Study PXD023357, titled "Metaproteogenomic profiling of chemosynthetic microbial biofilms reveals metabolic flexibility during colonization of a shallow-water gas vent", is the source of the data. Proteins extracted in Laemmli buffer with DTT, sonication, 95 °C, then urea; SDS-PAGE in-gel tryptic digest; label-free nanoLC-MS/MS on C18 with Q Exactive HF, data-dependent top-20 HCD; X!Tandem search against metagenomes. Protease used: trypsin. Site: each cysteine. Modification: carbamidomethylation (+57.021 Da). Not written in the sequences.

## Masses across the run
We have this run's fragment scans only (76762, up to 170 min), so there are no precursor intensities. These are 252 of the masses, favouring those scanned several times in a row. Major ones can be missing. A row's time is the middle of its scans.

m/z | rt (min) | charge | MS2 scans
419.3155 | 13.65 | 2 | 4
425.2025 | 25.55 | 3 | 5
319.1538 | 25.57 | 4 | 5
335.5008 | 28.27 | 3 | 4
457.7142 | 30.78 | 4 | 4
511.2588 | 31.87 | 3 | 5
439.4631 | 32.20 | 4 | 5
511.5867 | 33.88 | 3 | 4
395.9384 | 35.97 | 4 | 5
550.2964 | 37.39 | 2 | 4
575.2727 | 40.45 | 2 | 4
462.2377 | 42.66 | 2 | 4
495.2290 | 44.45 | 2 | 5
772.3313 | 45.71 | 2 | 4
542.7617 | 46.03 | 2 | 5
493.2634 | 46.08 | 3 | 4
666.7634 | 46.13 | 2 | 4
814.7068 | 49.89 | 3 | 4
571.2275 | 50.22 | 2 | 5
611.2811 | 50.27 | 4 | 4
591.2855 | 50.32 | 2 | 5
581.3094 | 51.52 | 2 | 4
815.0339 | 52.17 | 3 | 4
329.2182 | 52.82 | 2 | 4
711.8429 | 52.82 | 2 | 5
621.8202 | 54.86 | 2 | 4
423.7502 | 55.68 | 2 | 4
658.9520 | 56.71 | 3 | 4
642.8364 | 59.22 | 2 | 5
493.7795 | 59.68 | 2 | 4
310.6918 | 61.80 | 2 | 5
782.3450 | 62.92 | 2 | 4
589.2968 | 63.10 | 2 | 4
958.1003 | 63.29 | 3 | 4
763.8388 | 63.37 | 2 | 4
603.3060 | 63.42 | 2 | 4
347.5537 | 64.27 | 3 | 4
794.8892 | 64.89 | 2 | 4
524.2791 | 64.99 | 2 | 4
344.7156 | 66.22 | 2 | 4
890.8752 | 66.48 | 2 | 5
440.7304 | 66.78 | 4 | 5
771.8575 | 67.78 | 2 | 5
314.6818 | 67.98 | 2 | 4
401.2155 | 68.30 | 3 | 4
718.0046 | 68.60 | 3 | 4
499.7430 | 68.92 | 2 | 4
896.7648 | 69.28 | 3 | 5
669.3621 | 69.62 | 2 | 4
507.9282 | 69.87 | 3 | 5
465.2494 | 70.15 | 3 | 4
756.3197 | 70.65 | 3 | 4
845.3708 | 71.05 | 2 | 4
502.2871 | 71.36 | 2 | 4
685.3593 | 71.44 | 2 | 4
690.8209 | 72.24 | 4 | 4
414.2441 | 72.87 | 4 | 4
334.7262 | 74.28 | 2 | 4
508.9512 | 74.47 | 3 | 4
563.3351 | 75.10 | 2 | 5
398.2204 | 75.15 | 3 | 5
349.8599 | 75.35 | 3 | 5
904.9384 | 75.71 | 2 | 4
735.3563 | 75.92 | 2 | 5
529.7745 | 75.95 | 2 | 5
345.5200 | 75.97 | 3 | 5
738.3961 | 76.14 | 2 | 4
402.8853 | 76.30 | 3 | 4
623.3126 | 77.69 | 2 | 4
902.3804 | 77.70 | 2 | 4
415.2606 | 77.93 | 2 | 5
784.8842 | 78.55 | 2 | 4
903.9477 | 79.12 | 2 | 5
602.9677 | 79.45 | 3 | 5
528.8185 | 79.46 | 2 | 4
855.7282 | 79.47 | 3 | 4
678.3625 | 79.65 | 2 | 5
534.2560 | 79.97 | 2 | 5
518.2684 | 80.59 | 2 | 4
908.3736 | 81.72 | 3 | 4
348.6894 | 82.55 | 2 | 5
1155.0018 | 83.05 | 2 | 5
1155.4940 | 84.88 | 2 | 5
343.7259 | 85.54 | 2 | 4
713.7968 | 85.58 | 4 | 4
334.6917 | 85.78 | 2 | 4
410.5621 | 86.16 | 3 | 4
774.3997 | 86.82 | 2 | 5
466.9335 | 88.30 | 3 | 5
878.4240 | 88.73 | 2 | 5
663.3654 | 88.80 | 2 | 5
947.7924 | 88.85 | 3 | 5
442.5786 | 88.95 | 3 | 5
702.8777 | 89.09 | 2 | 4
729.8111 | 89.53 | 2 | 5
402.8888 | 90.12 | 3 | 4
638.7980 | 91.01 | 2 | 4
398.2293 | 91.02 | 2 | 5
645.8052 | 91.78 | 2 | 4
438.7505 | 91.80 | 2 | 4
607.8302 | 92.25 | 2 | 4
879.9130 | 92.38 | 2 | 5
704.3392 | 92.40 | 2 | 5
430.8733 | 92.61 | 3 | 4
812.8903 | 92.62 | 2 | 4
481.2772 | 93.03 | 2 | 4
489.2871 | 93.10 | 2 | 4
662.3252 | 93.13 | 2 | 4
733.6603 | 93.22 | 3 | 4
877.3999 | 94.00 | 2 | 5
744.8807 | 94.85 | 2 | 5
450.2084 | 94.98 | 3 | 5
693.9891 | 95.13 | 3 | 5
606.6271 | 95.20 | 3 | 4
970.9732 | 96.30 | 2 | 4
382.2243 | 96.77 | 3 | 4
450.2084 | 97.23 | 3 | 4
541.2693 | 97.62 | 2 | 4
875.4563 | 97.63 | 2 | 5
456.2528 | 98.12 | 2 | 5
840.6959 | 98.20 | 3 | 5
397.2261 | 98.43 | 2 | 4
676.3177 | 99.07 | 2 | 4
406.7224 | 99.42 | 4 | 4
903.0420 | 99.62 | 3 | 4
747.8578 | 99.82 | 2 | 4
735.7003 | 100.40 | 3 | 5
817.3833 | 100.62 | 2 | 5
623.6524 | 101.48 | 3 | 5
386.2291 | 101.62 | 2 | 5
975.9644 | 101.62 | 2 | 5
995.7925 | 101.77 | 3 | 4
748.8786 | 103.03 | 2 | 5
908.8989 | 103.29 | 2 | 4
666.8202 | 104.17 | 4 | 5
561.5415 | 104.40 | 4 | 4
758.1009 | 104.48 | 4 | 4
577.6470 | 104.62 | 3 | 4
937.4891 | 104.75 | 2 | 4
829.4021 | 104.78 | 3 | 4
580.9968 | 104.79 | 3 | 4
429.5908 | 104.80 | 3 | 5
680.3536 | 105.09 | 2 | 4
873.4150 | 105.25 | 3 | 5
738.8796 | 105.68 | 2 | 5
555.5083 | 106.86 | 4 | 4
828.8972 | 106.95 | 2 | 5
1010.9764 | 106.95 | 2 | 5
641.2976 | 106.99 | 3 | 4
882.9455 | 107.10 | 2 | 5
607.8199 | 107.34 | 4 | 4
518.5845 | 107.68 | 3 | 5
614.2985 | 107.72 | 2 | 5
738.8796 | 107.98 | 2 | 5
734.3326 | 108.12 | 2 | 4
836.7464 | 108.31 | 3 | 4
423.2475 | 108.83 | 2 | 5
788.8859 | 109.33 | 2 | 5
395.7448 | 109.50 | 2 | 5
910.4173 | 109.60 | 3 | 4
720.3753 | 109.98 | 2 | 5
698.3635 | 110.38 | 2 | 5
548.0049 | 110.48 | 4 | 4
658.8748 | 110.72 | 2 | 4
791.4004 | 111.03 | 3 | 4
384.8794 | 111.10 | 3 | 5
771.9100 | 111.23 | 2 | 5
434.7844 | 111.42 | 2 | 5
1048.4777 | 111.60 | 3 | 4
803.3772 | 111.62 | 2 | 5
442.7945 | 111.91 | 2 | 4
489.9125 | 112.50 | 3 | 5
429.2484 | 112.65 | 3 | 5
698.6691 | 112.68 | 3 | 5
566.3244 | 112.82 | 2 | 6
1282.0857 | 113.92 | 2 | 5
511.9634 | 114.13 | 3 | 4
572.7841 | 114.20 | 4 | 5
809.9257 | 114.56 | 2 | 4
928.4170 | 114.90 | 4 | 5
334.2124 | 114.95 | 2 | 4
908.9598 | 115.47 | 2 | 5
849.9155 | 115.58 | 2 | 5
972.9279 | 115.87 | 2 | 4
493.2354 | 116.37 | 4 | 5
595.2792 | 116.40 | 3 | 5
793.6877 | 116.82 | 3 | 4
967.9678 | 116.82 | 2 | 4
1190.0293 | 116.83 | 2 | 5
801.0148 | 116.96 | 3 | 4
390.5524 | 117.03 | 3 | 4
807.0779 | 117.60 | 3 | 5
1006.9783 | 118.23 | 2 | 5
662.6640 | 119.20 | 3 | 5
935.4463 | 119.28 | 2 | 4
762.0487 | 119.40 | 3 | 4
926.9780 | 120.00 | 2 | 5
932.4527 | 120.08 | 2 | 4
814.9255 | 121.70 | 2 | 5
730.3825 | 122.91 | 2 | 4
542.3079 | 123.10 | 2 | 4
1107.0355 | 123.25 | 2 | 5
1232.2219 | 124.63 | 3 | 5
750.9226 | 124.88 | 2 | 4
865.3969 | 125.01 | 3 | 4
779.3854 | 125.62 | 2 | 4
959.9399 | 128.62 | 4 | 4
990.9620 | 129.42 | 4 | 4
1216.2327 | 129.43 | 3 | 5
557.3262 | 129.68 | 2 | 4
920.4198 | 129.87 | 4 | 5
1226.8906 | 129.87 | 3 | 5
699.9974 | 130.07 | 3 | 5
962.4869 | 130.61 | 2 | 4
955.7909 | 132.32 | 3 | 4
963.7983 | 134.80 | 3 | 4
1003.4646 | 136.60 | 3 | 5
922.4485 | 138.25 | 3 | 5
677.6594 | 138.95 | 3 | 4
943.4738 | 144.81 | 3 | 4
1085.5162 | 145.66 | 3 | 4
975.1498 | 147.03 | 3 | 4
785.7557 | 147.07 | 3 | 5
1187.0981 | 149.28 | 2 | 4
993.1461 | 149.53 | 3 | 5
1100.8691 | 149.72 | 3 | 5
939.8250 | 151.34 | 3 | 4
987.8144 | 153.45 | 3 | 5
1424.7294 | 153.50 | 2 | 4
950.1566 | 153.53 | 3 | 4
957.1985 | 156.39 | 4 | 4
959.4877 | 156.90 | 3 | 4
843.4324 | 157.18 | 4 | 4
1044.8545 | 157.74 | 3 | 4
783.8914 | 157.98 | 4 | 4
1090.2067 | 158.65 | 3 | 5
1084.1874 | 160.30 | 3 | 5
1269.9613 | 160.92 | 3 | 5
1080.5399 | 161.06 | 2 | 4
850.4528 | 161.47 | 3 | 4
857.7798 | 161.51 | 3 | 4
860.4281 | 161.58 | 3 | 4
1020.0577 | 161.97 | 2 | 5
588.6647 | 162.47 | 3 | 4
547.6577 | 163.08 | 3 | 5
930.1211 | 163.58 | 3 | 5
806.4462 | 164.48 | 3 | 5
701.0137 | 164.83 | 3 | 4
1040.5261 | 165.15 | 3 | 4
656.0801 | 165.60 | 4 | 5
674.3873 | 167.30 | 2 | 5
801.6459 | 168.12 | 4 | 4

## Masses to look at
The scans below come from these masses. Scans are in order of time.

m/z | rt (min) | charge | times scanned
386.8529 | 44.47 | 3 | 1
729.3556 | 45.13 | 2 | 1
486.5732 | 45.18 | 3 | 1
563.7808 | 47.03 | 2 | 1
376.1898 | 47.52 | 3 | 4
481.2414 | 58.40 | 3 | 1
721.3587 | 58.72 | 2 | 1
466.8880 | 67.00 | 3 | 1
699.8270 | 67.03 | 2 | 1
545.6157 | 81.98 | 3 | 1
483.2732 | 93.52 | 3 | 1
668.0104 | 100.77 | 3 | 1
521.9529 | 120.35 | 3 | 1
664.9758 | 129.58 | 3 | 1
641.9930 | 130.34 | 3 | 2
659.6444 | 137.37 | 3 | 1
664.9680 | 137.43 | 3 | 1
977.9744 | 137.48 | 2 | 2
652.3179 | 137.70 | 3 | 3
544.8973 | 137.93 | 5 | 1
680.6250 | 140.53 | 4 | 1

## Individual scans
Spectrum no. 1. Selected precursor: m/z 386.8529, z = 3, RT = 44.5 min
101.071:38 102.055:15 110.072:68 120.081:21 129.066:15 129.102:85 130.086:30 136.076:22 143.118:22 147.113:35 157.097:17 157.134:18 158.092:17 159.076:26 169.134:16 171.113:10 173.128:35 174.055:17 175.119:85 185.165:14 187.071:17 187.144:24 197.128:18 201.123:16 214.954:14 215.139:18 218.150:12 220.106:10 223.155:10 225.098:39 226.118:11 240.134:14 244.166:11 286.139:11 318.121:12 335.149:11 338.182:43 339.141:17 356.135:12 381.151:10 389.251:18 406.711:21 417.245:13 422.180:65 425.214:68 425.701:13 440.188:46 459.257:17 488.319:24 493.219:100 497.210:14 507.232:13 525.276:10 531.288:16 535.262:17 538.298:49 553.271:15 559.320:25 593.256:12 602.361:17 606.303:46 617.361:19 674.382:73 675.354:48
Peak annotations: y1 = 175.119, y2 = 338.182, y3 = 425.214, y4 = 538.298, y5 = 675.354, y6^2 = 406.711, b2 = 129.066, y1-17 = 158.092, y7-17^2 = 507.232, a2 = 101.071, immonium H = 110.072, immonium Y = 136.076
Peptide candidates:
1. GAW(diox)HHISYR (prob. 0.90)

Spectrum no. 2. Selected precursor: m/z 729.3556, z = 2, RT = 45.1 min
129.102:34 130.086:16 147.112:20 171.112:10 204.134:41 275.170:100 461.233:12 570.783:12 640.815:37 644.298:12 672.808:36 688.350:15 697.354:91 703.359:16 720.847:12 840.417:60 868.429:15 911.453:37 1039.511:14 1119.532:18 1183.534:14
Peak annotations: y1 = 147.112, y2 = 204.134, y3 = 275.170, y5 = 461.233, y7 = 703.359, y8 = 840.417, y9 = 911.453, y10 = 1039.511, y11^2 = 570.783, y12^2 = 644.298, y13^2 = 672.808, b2 = 171.112, b8 = 868.429, b11 = 1183.534, y1-18 = 129.102, y1-17 = 130.086, y13-64^2 = 640.815, b11-64 = 1119.532, p-64^2 = 697.354
Peptide candidates:
1. IGM(ox)TQAHLEADAGK (prob. 0.99)

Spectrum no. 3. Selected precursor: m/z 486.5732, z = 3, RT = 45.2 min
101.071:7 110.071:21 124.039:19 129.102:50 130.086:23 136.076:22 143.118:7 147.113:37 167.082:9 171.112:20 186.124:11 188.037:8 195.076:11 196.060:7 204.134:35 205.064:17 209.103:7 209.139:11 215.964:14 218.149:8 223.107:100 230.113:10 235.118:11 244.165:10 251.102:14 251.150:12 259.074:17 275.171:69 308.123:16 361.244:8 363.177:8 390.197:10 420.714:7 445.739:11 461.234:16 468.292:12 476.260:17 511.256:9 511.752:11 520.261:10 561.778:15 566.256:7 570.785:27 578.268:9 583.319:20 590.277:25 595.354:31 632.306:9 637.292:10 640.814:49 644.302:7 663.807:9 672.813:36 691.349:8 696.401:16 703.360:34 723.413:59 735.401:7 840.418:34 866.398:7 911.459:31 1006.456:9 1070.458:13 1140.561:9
The same neutral mass as scan 2, at another charge and at about the same time. The peaks in common include that scan's y3, y5, y7, y8, y9, y11^2, y12^2 and y13^2.
Peak annotations: y1 = 147.113, y2 = 204.134, y3 = 275.171, y4 = 390.197, y5 = 461.234, y6 = 590.277, y7 = 703.360, y8 = 840.418, y8^2 = 420.714, y9 = 911.459, y10^2 = 520.261, y11 = 1140.561, y11^2 = 570.785, y12^2 = 644.302, y13^2 = 672.813, b2 = 171.112, y1-18 = 129.102, y1-17 = 130.086, y2-18 = 186.124, y10-18^2 = 511.256, y10-17^2 = 511.752, y11-18^2 = 561.778, y13-64^2 = 640.814, y13-18^2 = 663.807, b7-64 = 691.349, a2 = 143.118, internal GM(ox) = 205.064, internal AH = 209.103, internal TQ = 230.113, internal HL = 251.150, immonium Q = 101.071, immonium H = 110.071
Peptide candidates:
1. IGM(ox)TQAHLEADAGK (prob. 0.99)
Probably mixed in: SYGAPHITK (2+, m/z 487.26): b2 = 251.102, b3 = 308.123, y3 = 361.244, y5 = 595.354, y7 = 723.413

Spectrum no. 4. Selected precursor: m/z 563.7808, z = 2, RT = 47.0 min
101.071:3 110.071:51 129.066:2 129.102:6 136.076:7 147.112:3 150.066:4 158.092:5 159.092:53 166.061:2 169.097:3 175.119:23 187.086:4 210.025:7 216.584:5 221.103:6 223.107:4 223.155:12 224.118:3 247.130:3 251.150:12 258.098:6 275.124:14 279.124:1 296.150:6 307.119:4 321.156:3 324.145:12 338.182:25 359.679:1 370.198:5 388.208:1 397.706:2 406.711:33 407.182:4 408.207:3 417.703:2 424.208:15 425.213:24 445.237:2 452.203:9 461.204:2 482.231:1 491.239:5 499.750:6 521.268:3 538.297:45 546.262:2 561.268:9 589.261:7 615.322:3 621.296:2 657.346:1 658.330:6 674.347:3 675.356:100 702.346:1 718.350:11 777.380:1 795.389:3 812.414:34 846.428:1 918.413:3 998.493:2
Relative to scan 1, this peptide measures about 31.99 Da lighter. Shared peaks include scan 1's b2, y1, y2, y3, y4, y5 and y6^2.
Peak annotations: y1 = 175.119, y2 = 338.182, y3 = 425.213, y4 = 538.297, y5 = 675.356, y6 = 812.414, y6^2 = 406.711, y7 = 998.493, y7^2 = 499.750, b2 = 129.066, b4 = 452.203, b5 = 589.261, b6 = 702.346, y1-17 = 158.092, y2-17 = 321.156, y4-17 = 521.268, y5-18 = 657.346, y5-17 = 658.330, y6-17 = 795.389, y6-18^2 = 397.706, y7-17^2 = 491.239, a2 = 101.071, a4 = 424.208, a5 = 561.268, a6 = 674.347, internal HI-28 = 223.155, internal HH-28 = 247.130, internal HI = 251.150, internal HH = 275.124, internal WH-28 = 296.150, internal WH = 324.145, internal HHI = 388.208, internal WHH = 461.204, immonium H = 110.071, immonium Y = 136.076, immonium W = 159.092
Peptide candidates:
1. GAWHHISYR (prob. 0.99)

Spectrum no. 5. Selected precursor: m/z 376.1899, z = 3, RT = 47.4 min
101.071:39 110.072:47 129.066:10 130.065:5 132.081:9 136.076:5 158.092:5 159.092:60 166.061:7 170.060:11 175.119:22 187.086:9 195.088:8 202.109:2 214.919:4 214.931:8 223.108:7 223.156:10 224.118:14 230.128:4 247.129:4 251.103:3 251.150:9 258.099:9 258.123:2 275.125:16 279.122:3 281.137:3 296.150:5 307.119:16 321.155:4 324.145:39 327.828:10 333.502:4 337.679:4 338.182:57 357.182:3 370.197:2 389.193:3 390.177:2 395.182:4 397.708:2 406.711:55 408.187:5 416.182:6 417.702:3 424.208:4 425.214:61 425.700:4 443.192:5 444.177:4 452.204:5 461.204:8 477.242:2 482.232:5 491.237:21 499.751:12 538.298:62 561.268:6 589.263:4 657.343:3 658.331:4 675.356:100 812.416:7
Same neutral mass as scan 4, in a different charge state and at about the same time. Shared peaks include scan 4's y1, y2, y3, y4, y5, y6, y6^2 and y7^2.
Peak annotations: y1 = 175.119, y2 = 338.182, y3 = 425.214, y4 = 538.298, y5 = 675.356, y6 = 812.416, y6^2 = 406.711, y7^2 = 499.751, y7^3 = 333.502, y8^3 = 357.182, b2 = 129.066, b4 = 452.204, b5 = 589.263, y1-17 = 158.092, y2-17 = 321.155, y3-17 = 408.187, y5-18 = 657.343, y5-17 = 658.331, y6-18^2 = 397.708, y7-17^2 = 491.237, a2 = 101.071, a4 = 424.208, a5 = 561.268, internal SY-28 = 223.108, internal HI-28 = 223.156, internal AW-28 = 230.128, internal HH-28 = 247.129, internal SY = 251.103, internal HI = 251.150, internal AW = 258.123, internal HH = 275.125, internal WH-28 = 296.150, internal WH = 324.145, internal AWH = 395.182, internal WHH = 461.204, immonium H = 110.072, immonium Y = 136.076, immonium W = 159.092
Peptide candidates:
1. GAWHHISYR (prob. 0.99)

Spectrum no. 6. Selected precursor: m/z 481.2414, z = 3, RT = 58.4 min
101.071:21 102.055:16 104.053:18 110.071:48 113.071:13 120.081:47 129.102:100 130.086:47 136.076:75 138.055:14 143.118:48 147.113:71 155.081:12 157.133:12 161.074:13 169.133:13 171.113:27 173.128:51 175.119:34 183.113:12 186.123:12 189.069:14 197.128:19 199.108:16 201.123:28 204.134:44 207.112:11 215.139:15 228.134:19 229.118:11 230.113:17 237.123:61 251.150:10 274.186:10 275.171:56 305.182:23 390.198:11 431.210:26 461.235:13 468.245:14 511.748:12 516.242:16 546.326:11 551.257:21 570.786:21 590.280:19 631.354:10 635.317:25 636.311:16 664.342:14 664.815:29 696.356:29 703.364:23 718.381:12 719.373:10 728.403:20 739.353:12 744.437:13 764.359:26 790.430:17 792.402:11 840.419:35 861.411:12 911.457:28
Against scan 2, this peptide measures about 15.99 Da lighter. The peaks in common include that scan's y1, y2, y3, y5, y7, y8, y9 and y11^2. Shifted by that mass, divided by the ion's charge: that scan's y12^2 to 636.311, y13^2 to 664.815.
Peak annotations: y1 = 147.113, y2 = 204.134, y3 = 275.171, y4 = 390.198, y5 = 461.235, y6 = 590.280, y7 = 703.364, y8 = 840.419, y9 = 911.457, y11^2 = 570.786, y12^2 = 636.311, y13^2 = 664.815, b2 = 171.113, b7 = 739.353, y1-18 = 129.102, y1-17 = 130.086, y2-18 = 186.123, y10-17^2 = 511.748, a2 = 143.118, immonium Q = 101.071, immonium E = 102.055, immonium M = 104.053, immonium H = 110.071
Peptide candidates:
1. IGMTQAHLEADAGK (prob. 0.99)

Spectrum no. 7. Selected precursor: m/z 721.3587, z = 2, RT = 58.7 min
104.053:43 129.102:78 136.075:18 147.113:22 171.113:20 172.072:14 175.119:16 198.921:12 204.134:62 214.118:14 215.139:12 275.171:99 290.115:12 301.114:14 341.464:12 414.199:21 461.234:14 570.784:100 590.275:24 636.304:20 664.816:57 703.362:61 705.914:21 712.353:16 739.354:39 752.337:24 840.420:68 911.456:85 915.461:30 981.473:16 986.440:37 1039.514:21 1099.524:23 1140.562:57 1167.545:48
Same neutral mass as scan 6, at another charge and at about the same time. Recurring here: that scan's y5, y6, y7, y8, y9, y11^2, y12^2 and y13^2.
Peak annotations: y1 = 147.113, y2 = 204.134, y3 = 275.171, y5 = 461.234, y6 = 590.275, y7 = 703.362, y8 = 840.420, y9 = 911.456, y10 = 1039.514, y11 = 1140.562, y11^2 = 570.784, y12^2 = 636.304, y13^2 = 664.816, b2 = 171.113, b7 = 739.354, b9 = 981.473, b11 = 1167.545, y1-18 = 129.102, p-18^2 = 712.353, internal GMT = 290.115, immonium M = 104.053
Peptide candidates:
1. IGMTQAHLEADAGK (prob. 0.99)

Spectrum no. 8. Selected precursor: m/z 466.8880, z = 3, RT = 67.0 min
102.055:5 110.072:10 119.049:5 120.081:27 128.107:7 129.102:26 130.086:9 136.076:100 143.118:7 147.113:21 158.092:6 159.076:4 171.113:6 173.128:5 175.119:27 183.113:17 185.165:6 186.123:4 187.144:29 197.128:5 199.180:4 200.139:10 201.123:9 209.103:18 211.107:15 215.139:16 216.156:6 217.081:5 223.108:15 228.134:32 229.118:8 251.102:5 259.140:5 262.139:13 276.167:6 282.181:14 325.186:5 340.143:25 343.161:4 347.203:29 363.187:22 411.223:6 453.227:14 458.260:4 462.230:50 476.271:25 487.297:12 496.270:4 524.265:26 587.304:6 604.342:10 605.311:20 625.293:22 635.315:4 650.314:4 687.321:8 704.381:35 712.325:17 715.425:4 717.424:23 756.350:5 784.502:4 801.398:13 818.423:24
Peak annotations: y1 = 175.119, y2 = 276.167, y3 = 347.203, y4 = 462.230, y5 = 625.293, y6 = 712.325, b2 = 209.103, b3 = 340.143, b4 = 453.227, b5 = 524.265, b6 = 687.321, y1-17 = 158.092, y2-17 = 259.140, y4-17^2 = 223.108, b7-18 = 756.350, a5 = 496.270, internal YS = 251.102, immonium H = 110.072, immonium Y = 136.076
Peptide candidates:
1. AHMLAYSYDATR (prob. 0.55)
2. AHMIAYSYDATR (prob. 0.45)
The I/L forms fit the peaks equally well.

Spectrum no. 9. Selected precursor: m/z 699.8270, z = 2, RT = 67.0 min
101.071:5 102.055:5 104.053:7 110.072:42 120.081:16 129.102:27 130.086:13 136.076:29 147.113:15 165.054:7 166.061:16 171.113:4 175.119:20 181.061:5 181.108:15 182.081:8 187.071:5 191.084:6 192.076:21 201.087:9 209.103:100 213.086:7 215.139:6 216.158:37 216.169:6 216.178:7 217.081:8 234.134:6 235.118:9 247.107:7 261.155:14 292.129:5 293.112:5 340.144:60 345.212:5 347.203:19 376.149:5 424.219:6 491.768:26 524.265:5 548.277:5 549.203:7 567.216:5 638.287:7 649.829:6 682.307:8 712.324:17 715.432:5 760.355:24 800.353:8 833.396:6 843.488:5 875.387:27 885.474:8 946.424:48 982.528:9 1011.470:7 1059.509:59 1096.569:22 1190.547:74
Peak annotations: y1 = 175.119, y3 = 347.203, y6 = 712.324, y7 = 875.387, y8 = 946.424, y9 = 1059.509, y10 = 1190.547, b2 = 209.103, b3 = 340.144, b5 = 524.265, a2 = 181.108, internal DA = 187.071, immonium M = 104.053, immonium H = 110.072, immonium Y = 136.076
Peptide candidates:
1. AHMLAYSYDATR (prob. 0.55)
2. AHMIAYSYDATR (prob. 0.45)
The I/L forms fit the peaks equally well.

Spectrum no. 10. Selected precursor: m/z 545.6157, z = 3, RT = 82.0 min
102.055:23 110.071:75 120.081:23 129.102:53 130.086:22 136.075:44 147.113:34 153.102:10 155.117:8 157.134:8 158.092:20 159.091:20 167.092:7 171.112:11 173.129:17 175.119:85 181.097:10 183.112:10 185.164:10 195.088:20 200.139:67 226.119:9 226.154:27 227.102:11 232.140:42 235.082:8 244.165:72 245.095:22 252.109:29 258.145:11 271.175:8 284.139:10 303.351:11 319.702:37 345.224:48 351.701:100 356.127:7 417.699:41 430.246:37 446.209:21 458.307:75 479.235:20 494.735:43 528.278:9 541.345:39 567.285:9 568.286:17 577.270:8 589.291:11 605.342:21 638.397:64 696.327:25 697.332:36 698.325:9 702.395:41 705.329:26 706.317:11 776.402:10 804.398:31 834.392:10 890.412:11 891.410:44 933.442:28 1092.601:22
Peak annotations: y1 = 175.119, y2 = 232.140, y3 = 345.224, y4 = 458.307, y5 = 605.342, y6 = 702.395, y6^2 = 351.701, b4 = 479.235, b6 = 705.329, b7 = 804.398, b8 = 933.442, y1-17 = 158.092, y5-64 = 541.345, y6-64 = 638.397, y6-64^2 = 319.702, y10-64 = 1092.601, a2 = 200.139, a7 = 776.402, immonium E = 102.055, immonium H = 110.071
Peptide candidates:
1. NINHPEVEPM(ox)IIGR (prob. 0.98)

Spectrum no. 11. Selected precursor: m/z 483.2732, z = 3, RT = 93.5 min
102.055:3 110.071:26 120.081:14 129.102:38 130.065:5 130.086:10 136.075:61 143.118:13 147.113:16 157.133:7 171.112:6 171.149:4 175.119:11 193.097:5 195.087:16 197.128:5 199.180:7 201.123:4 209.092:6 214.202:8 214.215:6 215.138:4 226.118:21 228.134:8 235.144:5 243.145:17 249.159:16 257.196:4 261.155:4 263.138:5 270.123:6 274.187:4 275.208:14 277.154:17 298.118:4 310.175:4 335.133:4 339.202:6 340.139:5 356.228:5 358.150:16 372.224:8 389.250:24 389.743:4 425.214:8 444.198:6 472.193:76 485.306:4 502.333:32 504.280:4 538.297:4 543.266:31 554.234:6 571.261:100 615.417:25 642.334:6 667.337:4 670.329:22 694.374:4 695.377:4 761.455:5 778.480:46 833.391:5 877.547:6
Peak annotations: y1 = 147.113, y2 = 275.208, y3 = 389.250, y4 = 502.333, y5 = 615.417, y6 = 778.480, y6^2 = 389.743, y7 = 877.547, b2 = 195.087, b3 = 358.150, b4 = 472.193, b5 = 571.261, b6 = 670.329, b7 = 833.391, y1-18 = 129.102, y1-17 = 130.086, y2-18 = 257.196, y3-17 = 372.224, y4-17 = 485.306, y6-17 = 761.455, b3-18 = 340.139, b5-17 = 554.234, a4 = 444.198, a5 = 543.266, a6 = 642.334, internal LN = 228.134, internal VY-28 = 235.144, internal NK = 243.145, internal YL-28 = 249.159, internal VY = 263.138, internal YL = 277.154, internal GYN = 335.133, internal LNK = 356.228, internal YLLN = 504.280, immonium H = 110.071, immonium Y = 136.075
Peptide candidates:
1. HGYNVVYLLNKK (prob. 0.99)

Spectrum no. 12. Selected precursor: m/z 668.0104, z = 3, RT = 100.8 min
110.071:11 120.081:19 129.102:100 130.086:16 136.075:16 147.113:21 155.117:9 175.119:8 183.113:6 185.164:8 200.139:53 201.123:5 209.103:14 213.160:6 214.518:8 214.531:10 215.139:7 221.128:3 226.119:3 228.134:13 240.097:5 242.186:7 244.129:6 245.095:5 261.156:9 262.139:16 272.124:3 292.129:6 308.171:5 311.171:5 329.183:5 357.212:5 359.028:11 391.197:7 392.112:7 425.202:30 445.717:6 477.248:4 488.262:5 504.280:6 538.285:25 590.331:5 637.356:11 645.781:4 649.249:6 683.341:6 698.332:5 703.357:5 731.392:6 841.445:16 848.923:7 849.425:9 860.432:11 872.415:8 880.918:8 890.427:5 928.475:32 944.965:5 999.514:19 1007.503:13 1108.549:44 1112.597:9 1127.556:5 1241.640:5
Peak annotations: y1 = 147.113, y2 = 262.139, y3 = 425.202, y4 = 538.285, y5 = 637.356, y7 = 841.445, y8 = 928.475, y9 = 999.514, y10 = 1112.597, y11 = 1241.640, y15^2 = 880.918, y16^2 = 944.965, b2 = 242.186, b3 = 357.212, b7 = 890.427, b7^2 = 445.717, b12^2 = 683.341, y1-18 = 129.102, y1-17 = 130.086, y2-18 = 244.129, y15-64^2 = 848.923, b7-18 = 872.415, internal SGF = 292.129, internal LASG = 329.183, internal SGFV = 391.197, internal DEM(ox) = 392.112, immonium F = 120.081, immonium Y = 136.075, y15-64^2 iso1 = 849.425
Peptide candidates:
1. IKDEM(ox)KELASGFVIYDK (prob. 0.99)

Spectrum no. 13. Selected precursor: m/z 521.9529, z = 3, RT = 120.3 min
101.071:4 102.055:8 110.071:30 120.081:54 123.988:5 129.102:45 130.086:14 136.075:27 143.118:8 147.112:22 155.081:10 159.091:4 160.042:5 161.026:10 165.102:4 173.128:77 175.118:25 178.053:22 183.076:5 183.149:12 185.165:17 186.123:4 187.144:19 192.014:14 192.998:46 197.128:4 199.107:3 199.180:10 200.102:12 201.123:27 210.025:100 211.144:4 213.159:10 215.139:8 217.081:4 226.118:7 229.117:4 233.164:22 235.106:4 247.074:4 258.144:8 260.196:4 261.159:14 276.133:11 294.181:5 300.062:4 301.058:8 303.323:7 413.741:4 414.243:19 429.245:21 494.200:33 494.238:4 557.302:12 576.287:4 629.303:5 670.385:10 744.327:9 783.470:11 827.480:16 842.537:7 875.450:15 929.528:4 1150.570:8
Peak annotations: y1 = 147.112, y8 = 875.450, y10 = 1150.570, b2 = 201.123, y1-18 = 129.102, y1-17 = 130.086, y4-18 = 429.245, b6-18 = 670.385, a2 = 173.128, immonium Q = 101.071, immonium E = 102.055, immonium F = 120.081
Peptide candidates:
1. SLLVFQADEIDGKK as its M+1 isotope (prob. 0.40)

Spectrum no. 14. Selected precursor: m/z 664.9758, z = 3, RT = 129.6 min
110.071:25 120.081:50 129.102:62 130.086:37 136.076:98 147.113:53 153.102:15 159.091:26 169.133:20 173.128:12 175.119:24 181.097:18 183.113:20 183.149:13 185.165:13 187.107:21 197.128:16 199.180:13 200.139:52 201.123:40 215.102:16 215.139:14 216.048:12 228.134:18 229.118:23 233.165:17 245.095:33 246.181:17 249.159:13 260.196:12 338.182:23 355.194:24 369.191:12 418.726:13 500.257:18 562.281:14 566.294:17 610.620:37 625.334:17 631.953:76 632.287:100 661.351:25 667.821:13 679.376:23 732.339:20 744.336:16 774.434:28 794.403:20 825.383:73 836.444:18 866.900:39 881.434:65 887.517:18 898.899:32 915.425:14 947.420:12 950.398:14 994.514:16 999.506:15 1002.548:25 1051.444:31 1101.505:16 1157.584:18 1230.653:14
Peak annotations: nothing assigned
Peptide candidates: unassigned

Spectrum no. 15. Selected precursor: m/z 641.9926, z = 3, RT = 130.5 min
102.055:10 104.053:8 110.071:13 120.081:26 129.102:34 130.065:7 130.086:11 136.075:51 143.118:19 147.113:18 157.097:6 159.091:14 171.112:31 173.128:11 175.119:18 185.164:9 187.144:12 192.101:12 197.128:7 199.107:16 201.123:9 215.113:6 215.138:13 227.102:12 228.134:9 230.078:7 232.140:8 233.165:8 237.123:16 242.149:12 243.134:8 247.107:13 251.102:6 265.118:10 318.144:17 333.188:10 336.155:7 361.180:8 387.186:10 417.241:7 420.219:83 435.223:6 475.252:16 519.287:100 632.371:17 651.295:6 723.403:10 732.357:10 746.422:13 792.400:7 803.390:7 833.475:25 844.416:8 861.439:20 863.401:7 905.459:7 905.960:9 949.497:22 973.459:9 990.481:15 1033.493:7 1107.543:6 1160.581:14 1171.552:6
Peak annotations: nothing assigned
Peptide candidates: unidentified

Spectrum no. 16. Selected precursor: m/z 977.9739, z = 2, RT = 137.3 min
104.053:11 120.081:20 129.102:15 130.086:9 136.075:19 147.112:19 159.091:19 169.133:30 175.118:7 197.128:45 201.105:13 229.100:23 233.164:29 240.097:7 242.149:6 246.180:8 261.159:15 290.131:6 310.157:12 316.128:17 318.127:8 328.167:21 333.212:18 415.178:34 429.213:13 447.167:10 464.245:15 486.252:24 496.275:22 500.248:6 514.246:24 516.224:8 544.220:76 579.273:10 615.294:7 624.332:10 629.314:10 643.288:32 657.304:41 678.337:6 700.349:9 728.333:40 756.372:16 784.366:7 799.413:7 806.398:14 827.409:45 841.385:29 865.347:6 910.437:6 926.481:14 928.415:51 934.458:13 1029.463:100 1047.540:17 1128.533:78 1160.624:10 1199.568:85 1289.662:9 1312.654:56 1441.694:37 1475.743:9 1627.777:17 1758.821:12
Peak annotations: y1 = 147.112, y2 = 246.180, y3 = 333.212, y4 = 496.275, y5 = 624.332, y6 = 784.366, y7 = 841.385, y8 = 928.415, y9 = 1029.463, y10 = 1128.533, y11 = 1199.568, y12 = 1312.654, y13 = 1441.694, y14 = 1627.777, y15 = 1758.821, b2 = 197.128, b3 = 328.167, b4 = 514.246, b5 = 643.288, b6 = 756.372, b7 = 827.409, b8 = 926.481, y1-18 = 129.102, y1-17 = 130.086, b3-18 = 310.157, a2 = 169.133, a4 = 486.252, a5 = 615.294, a7 = 799.413, internal PM-28 = 201.105, internal PM = 229.100, internal MW-28 = 290.131, internal WE = 316.128, internal MW = 318.127, internal PMW = 415.178, internal WEL = 429.213, internal MWE = 447.167, internal WELA = 500.248, internal PMWE = 544.220, internal PMWEL = 657.304, immonium M = 104.053, immonium Y = 136.075, immonium W = 159.091
Peptide candidates:
1. VPMWELAVTSGCQYSVK (prob. 0.99)

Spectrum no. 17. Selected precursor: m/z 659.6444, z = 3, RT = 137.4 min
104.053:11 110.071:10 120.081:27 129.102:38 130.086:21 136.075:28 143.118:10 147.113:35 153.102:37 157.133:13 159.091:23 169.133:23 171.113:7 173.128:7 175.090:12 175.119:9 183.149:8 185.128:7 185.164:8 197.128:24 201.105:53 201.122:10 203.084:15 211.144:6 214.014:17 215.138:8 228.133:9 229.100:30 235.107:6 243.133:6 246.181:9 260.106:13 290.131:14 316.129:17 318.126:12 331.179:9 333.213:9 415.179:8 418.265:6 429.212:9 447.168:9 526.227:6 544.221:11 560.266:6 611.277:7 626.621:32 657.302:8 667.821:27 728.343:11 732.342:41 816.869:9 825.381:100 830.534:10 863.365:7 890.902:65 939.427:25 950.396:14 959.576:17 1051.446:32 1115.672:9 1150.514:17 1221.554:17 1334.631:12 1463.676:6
Peak annotations: nothing assigned
Peptide candidates: not identified

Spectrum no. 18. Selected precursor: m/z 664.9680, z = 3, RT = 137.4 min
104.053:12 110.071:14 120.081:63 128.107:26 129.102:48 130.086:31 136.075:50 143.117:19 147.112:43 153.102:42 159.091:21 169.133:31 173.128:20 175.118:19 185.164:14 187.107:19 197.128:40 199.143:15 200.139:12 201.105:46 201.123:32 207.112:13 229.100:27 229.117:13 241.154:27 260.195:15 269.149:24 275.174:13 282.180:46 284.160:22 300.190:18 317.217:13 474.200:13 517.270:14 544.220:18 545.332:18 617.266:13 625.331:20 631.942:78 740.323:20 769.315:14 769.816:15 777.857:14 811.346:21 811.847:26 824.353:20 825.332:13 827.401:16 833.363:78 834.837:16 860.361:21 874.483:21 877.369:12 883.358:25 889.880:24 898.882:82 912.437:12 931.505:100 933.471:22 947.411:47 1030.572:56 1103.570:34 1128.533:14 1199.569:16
Peak annotations: y1 = 147.112, y10 = 1128.533, y11 = 1199.569, y13^2 = 740.323, y14^2 = 833.363, y15^2 = 898.882, y16^2 = 947.411, y16^3 = 631.942, b2 = 197.128, y1-18 = 129.102, y1-17 = 130.086, y7-17 = 824.353, y15-18^2 = 889.880, a2 = 169.133, immonium M = 104.053, immonium Y = 136.075, immonium W = 159.091
Peptide candidates:
1. VPMWELAVTSGCQYSVK plus a calcium ion in place of two protons (+37.947 Da), site not determined (prob. 0.40)

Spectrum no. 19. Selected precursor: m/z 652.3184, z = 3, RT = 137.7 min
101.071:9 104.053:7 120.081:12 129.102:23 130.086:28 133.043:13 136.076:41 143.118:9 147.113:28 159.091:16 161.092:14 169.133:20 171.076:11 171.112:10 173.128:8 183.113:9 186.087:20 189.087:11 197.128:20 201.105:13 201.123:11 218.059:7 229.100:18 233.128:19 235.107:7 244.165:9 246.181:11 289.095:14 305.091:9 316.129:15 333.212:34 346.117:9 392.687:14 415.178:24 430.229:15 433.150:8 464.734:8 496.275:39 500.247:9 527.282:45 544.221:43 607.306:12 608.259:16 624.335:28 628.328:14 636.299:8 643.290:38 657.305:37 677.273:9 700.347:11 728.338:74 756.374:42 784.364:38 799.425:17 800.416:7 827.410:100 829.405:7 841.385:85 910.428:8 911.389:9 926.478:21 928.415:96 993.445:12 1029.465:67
The same neutral mass as scan 16, at another charge and at about the same time. The peaks in common include that scan's y2, y3, y4, y5, y6, y7, y8 and y9.
Peak annotations: y1 = 147.113, y2 = 246.181, y3 = 333.212, y4 = 496.275, y5 = 624.335, y6 = 784.364, y6^2 = 392.687, y7 = 841.385, y8 = 928.415, y9 = 1029.465, b2 = 197.128, b5 = 643.290, b6 = 756.374, b7 = 827.410, b8 = 926.478, y1-18 = 129.102, y1-17 = 130.086, y5-17 = 607.306, y8-17 = 911.389, a2 = 169.133, internal AV-28 = 143.118, internal TS-28 = 161.092, internal TS-18 = 171.076, internal AV = 171.112, internal VT-28 = 173.128, internal VT-18 = 183.113, internal TS = 189.087, internal PM-28 = 201.105, internal VT = 201.123, internal GC = 218.059, internal PM = 229.100, internal CQ = 289.095, internal SGC = 305.091, internal WE = 316.129, internal GCQ = 346.117, internal PMW = 415.178, internal SGCQ = 433.150, internal WELA = 500.247, internal PMWE = 544.221, internal PMWEL = 657.305, internal PMWELA = 728.338, immonium Q = 101.071, immonium M = 104.053, immonium C(cam) = 133.043, immonium Y = 136.076, immonium W = 159.091
Peptide candidates:
1. VPMWELAVTSGCQYSVK (prob. 0.99)

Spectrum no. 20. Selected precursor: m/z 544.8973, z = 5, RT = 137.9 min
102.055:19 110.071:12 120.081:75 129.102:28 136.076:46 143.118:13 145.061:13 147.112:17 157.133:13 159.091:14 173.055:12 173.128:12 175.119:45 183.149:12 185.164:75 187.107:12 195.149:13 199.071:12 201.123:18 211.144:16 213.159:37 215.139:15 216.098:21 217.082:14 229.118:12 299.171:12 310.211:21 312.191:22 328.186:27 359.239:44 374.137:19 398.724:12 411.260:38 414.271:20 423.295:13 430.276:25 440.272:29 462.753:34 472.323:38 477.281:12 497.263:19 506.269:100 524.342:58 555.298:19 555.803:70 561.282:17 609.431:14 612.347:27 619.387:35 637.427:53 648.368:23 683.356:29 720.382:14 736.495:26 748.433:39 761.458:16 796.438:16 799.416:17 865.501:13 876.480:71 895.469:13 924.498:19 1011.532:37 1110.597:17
Peak annotations: y1 = 175.119, y3 = 440.272, y4 = 555.298, y5 = 683.356, y6 = 796.438, y6^2 = 398.724, y8 = 924.498, y8^2 = 462.753, y9 = 1011.532, y9^2 = 506.269, y10 = 1110.597, y10^2 = 555.803, y11^2 = 612.347, y13^2 = 720.382, y15^2 = 799.416, b3 = 312.191, b4 = 411.260, b5 = 524.342, b6 = 637.427, b7 = 736.495, y9-18^2 = 497.263, a6 = 609.431, internal GS = 145.061, internal N(deam)G = 173.055, internal PL-28 = 183.149, internal LV-28 = 185.164, internal VS = 187.107, internal SE-18 = 199.071, internal PL = 211.144, internal LV = 213.159, internal GSA = 216.098, internal SE = 217.082, internal PLV = 310.211, internal LVN(deam) = 328.186, internal PLVI = 423.295, immonium E = 102.055, immonium H = 110.071
Peptide candidates:
1. TPLVILVN(deam)GGSASASEIVSGALQDHKR (prob. 0.90)

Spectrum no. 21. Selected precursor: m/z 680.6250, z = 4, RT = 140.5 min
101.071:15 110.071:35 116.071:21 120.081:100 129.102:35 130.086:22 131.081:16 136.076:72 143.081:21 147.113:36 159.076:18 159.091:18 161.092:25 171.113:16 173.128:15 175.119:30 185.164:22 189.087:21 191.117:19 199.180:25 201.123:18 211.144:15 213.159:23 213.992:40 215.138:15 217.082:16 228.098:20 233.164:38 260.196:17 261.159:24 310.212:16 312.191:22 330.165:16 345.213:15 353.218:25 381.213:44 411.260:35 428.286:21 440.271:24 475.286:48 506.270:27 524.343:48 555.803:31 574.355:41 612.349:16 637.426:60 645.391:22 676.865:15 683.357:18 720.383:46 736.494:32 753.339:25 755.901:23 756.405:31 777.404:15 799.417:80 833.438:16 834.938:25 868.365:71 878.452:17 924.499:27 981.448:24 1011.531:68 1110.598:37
Relative to scan 20, the neutral mass is about 0.98 Da lighter. Shared peaks include that scan's y8, y9, y9^2, y10, y10^2, y11^2, y13^2 and y15^2.
Peak annotations: y1 = 175.119, y3 = 440.271, y5 = 683.357, y8 = 924.499, y9 = 1011.531, y9^2 = 506.270, y10 = 1110.598, y10^2 = 555.803, y11^2 = 612.349, y12^2 = 676.865, y13^2 = 720.383, y14^2 = 755.901, y15^2 = 799.417, y16^2 = 834.938, y17^2 = 878.452, b3 = 312.191, b4 = 411.260, b5 = 524.343, b6 = 637.426, b7 = 736.494, a2 = 171.113, internal PLV = 310.212, internal SEI = 330.165, immonium Q = 101.071, immonium H = 110.071, y14^2 iso1 = 756.405
Peptide candidates:
1. TPLVILVNGGSASASEIVSGALQDHKR (prob. 0.99)

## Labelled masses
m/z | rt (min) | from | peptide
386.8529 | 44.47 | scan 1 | GAW(diox)HHISYR
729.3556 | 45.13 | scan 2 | IGM(ox)TQAHLEADAGK
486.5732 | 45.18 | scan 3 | IGM(ox)TQAHLEADAGK
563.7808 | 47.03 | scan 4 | GAWHHISYR
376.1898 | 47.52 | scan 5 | GAWHHISYR
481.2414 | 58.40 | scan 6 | IGMTQAHLEADAGK
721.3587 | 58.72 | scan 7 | IGMTQAHLEADAGK
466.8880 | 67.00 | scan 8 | AHMLAYSYDATR (I or L uncertain)
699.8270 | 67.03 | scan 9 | AHMLAYSYDATR (I or L uncertain)
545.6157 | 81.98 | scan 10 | NINHPEVEPM(ox)IIGR
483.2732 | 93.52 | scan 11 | HGYNVVYLLNKK
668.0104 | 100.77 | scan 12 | IKDEM(ox)KELASGFVIYDK
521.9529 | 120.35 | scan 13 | SLLVFQADEIDGKK as its M+1 isotope (only a guess)
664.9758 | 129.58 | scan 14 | unlabelled
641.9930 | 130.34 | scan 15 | unlabelled
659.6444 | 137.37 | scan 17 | unlabelled
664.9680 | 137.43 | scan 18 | VPMWELAVTSGCQYSVK with a calcium ion in place of two protons (+37.947 Da) (unlocalised) (only a guess)
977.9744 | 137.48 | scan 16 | VPMWELAVTSGCQYSVK
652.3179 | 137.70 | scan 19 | VPMWELAVTSGCQYSVK
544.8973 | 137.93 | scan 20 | TPLVILVN(deam)GGSASASEIVSGALQDHKR
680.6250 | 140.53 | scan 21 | TPLVILVNGGSASASEIVSGALQDHKR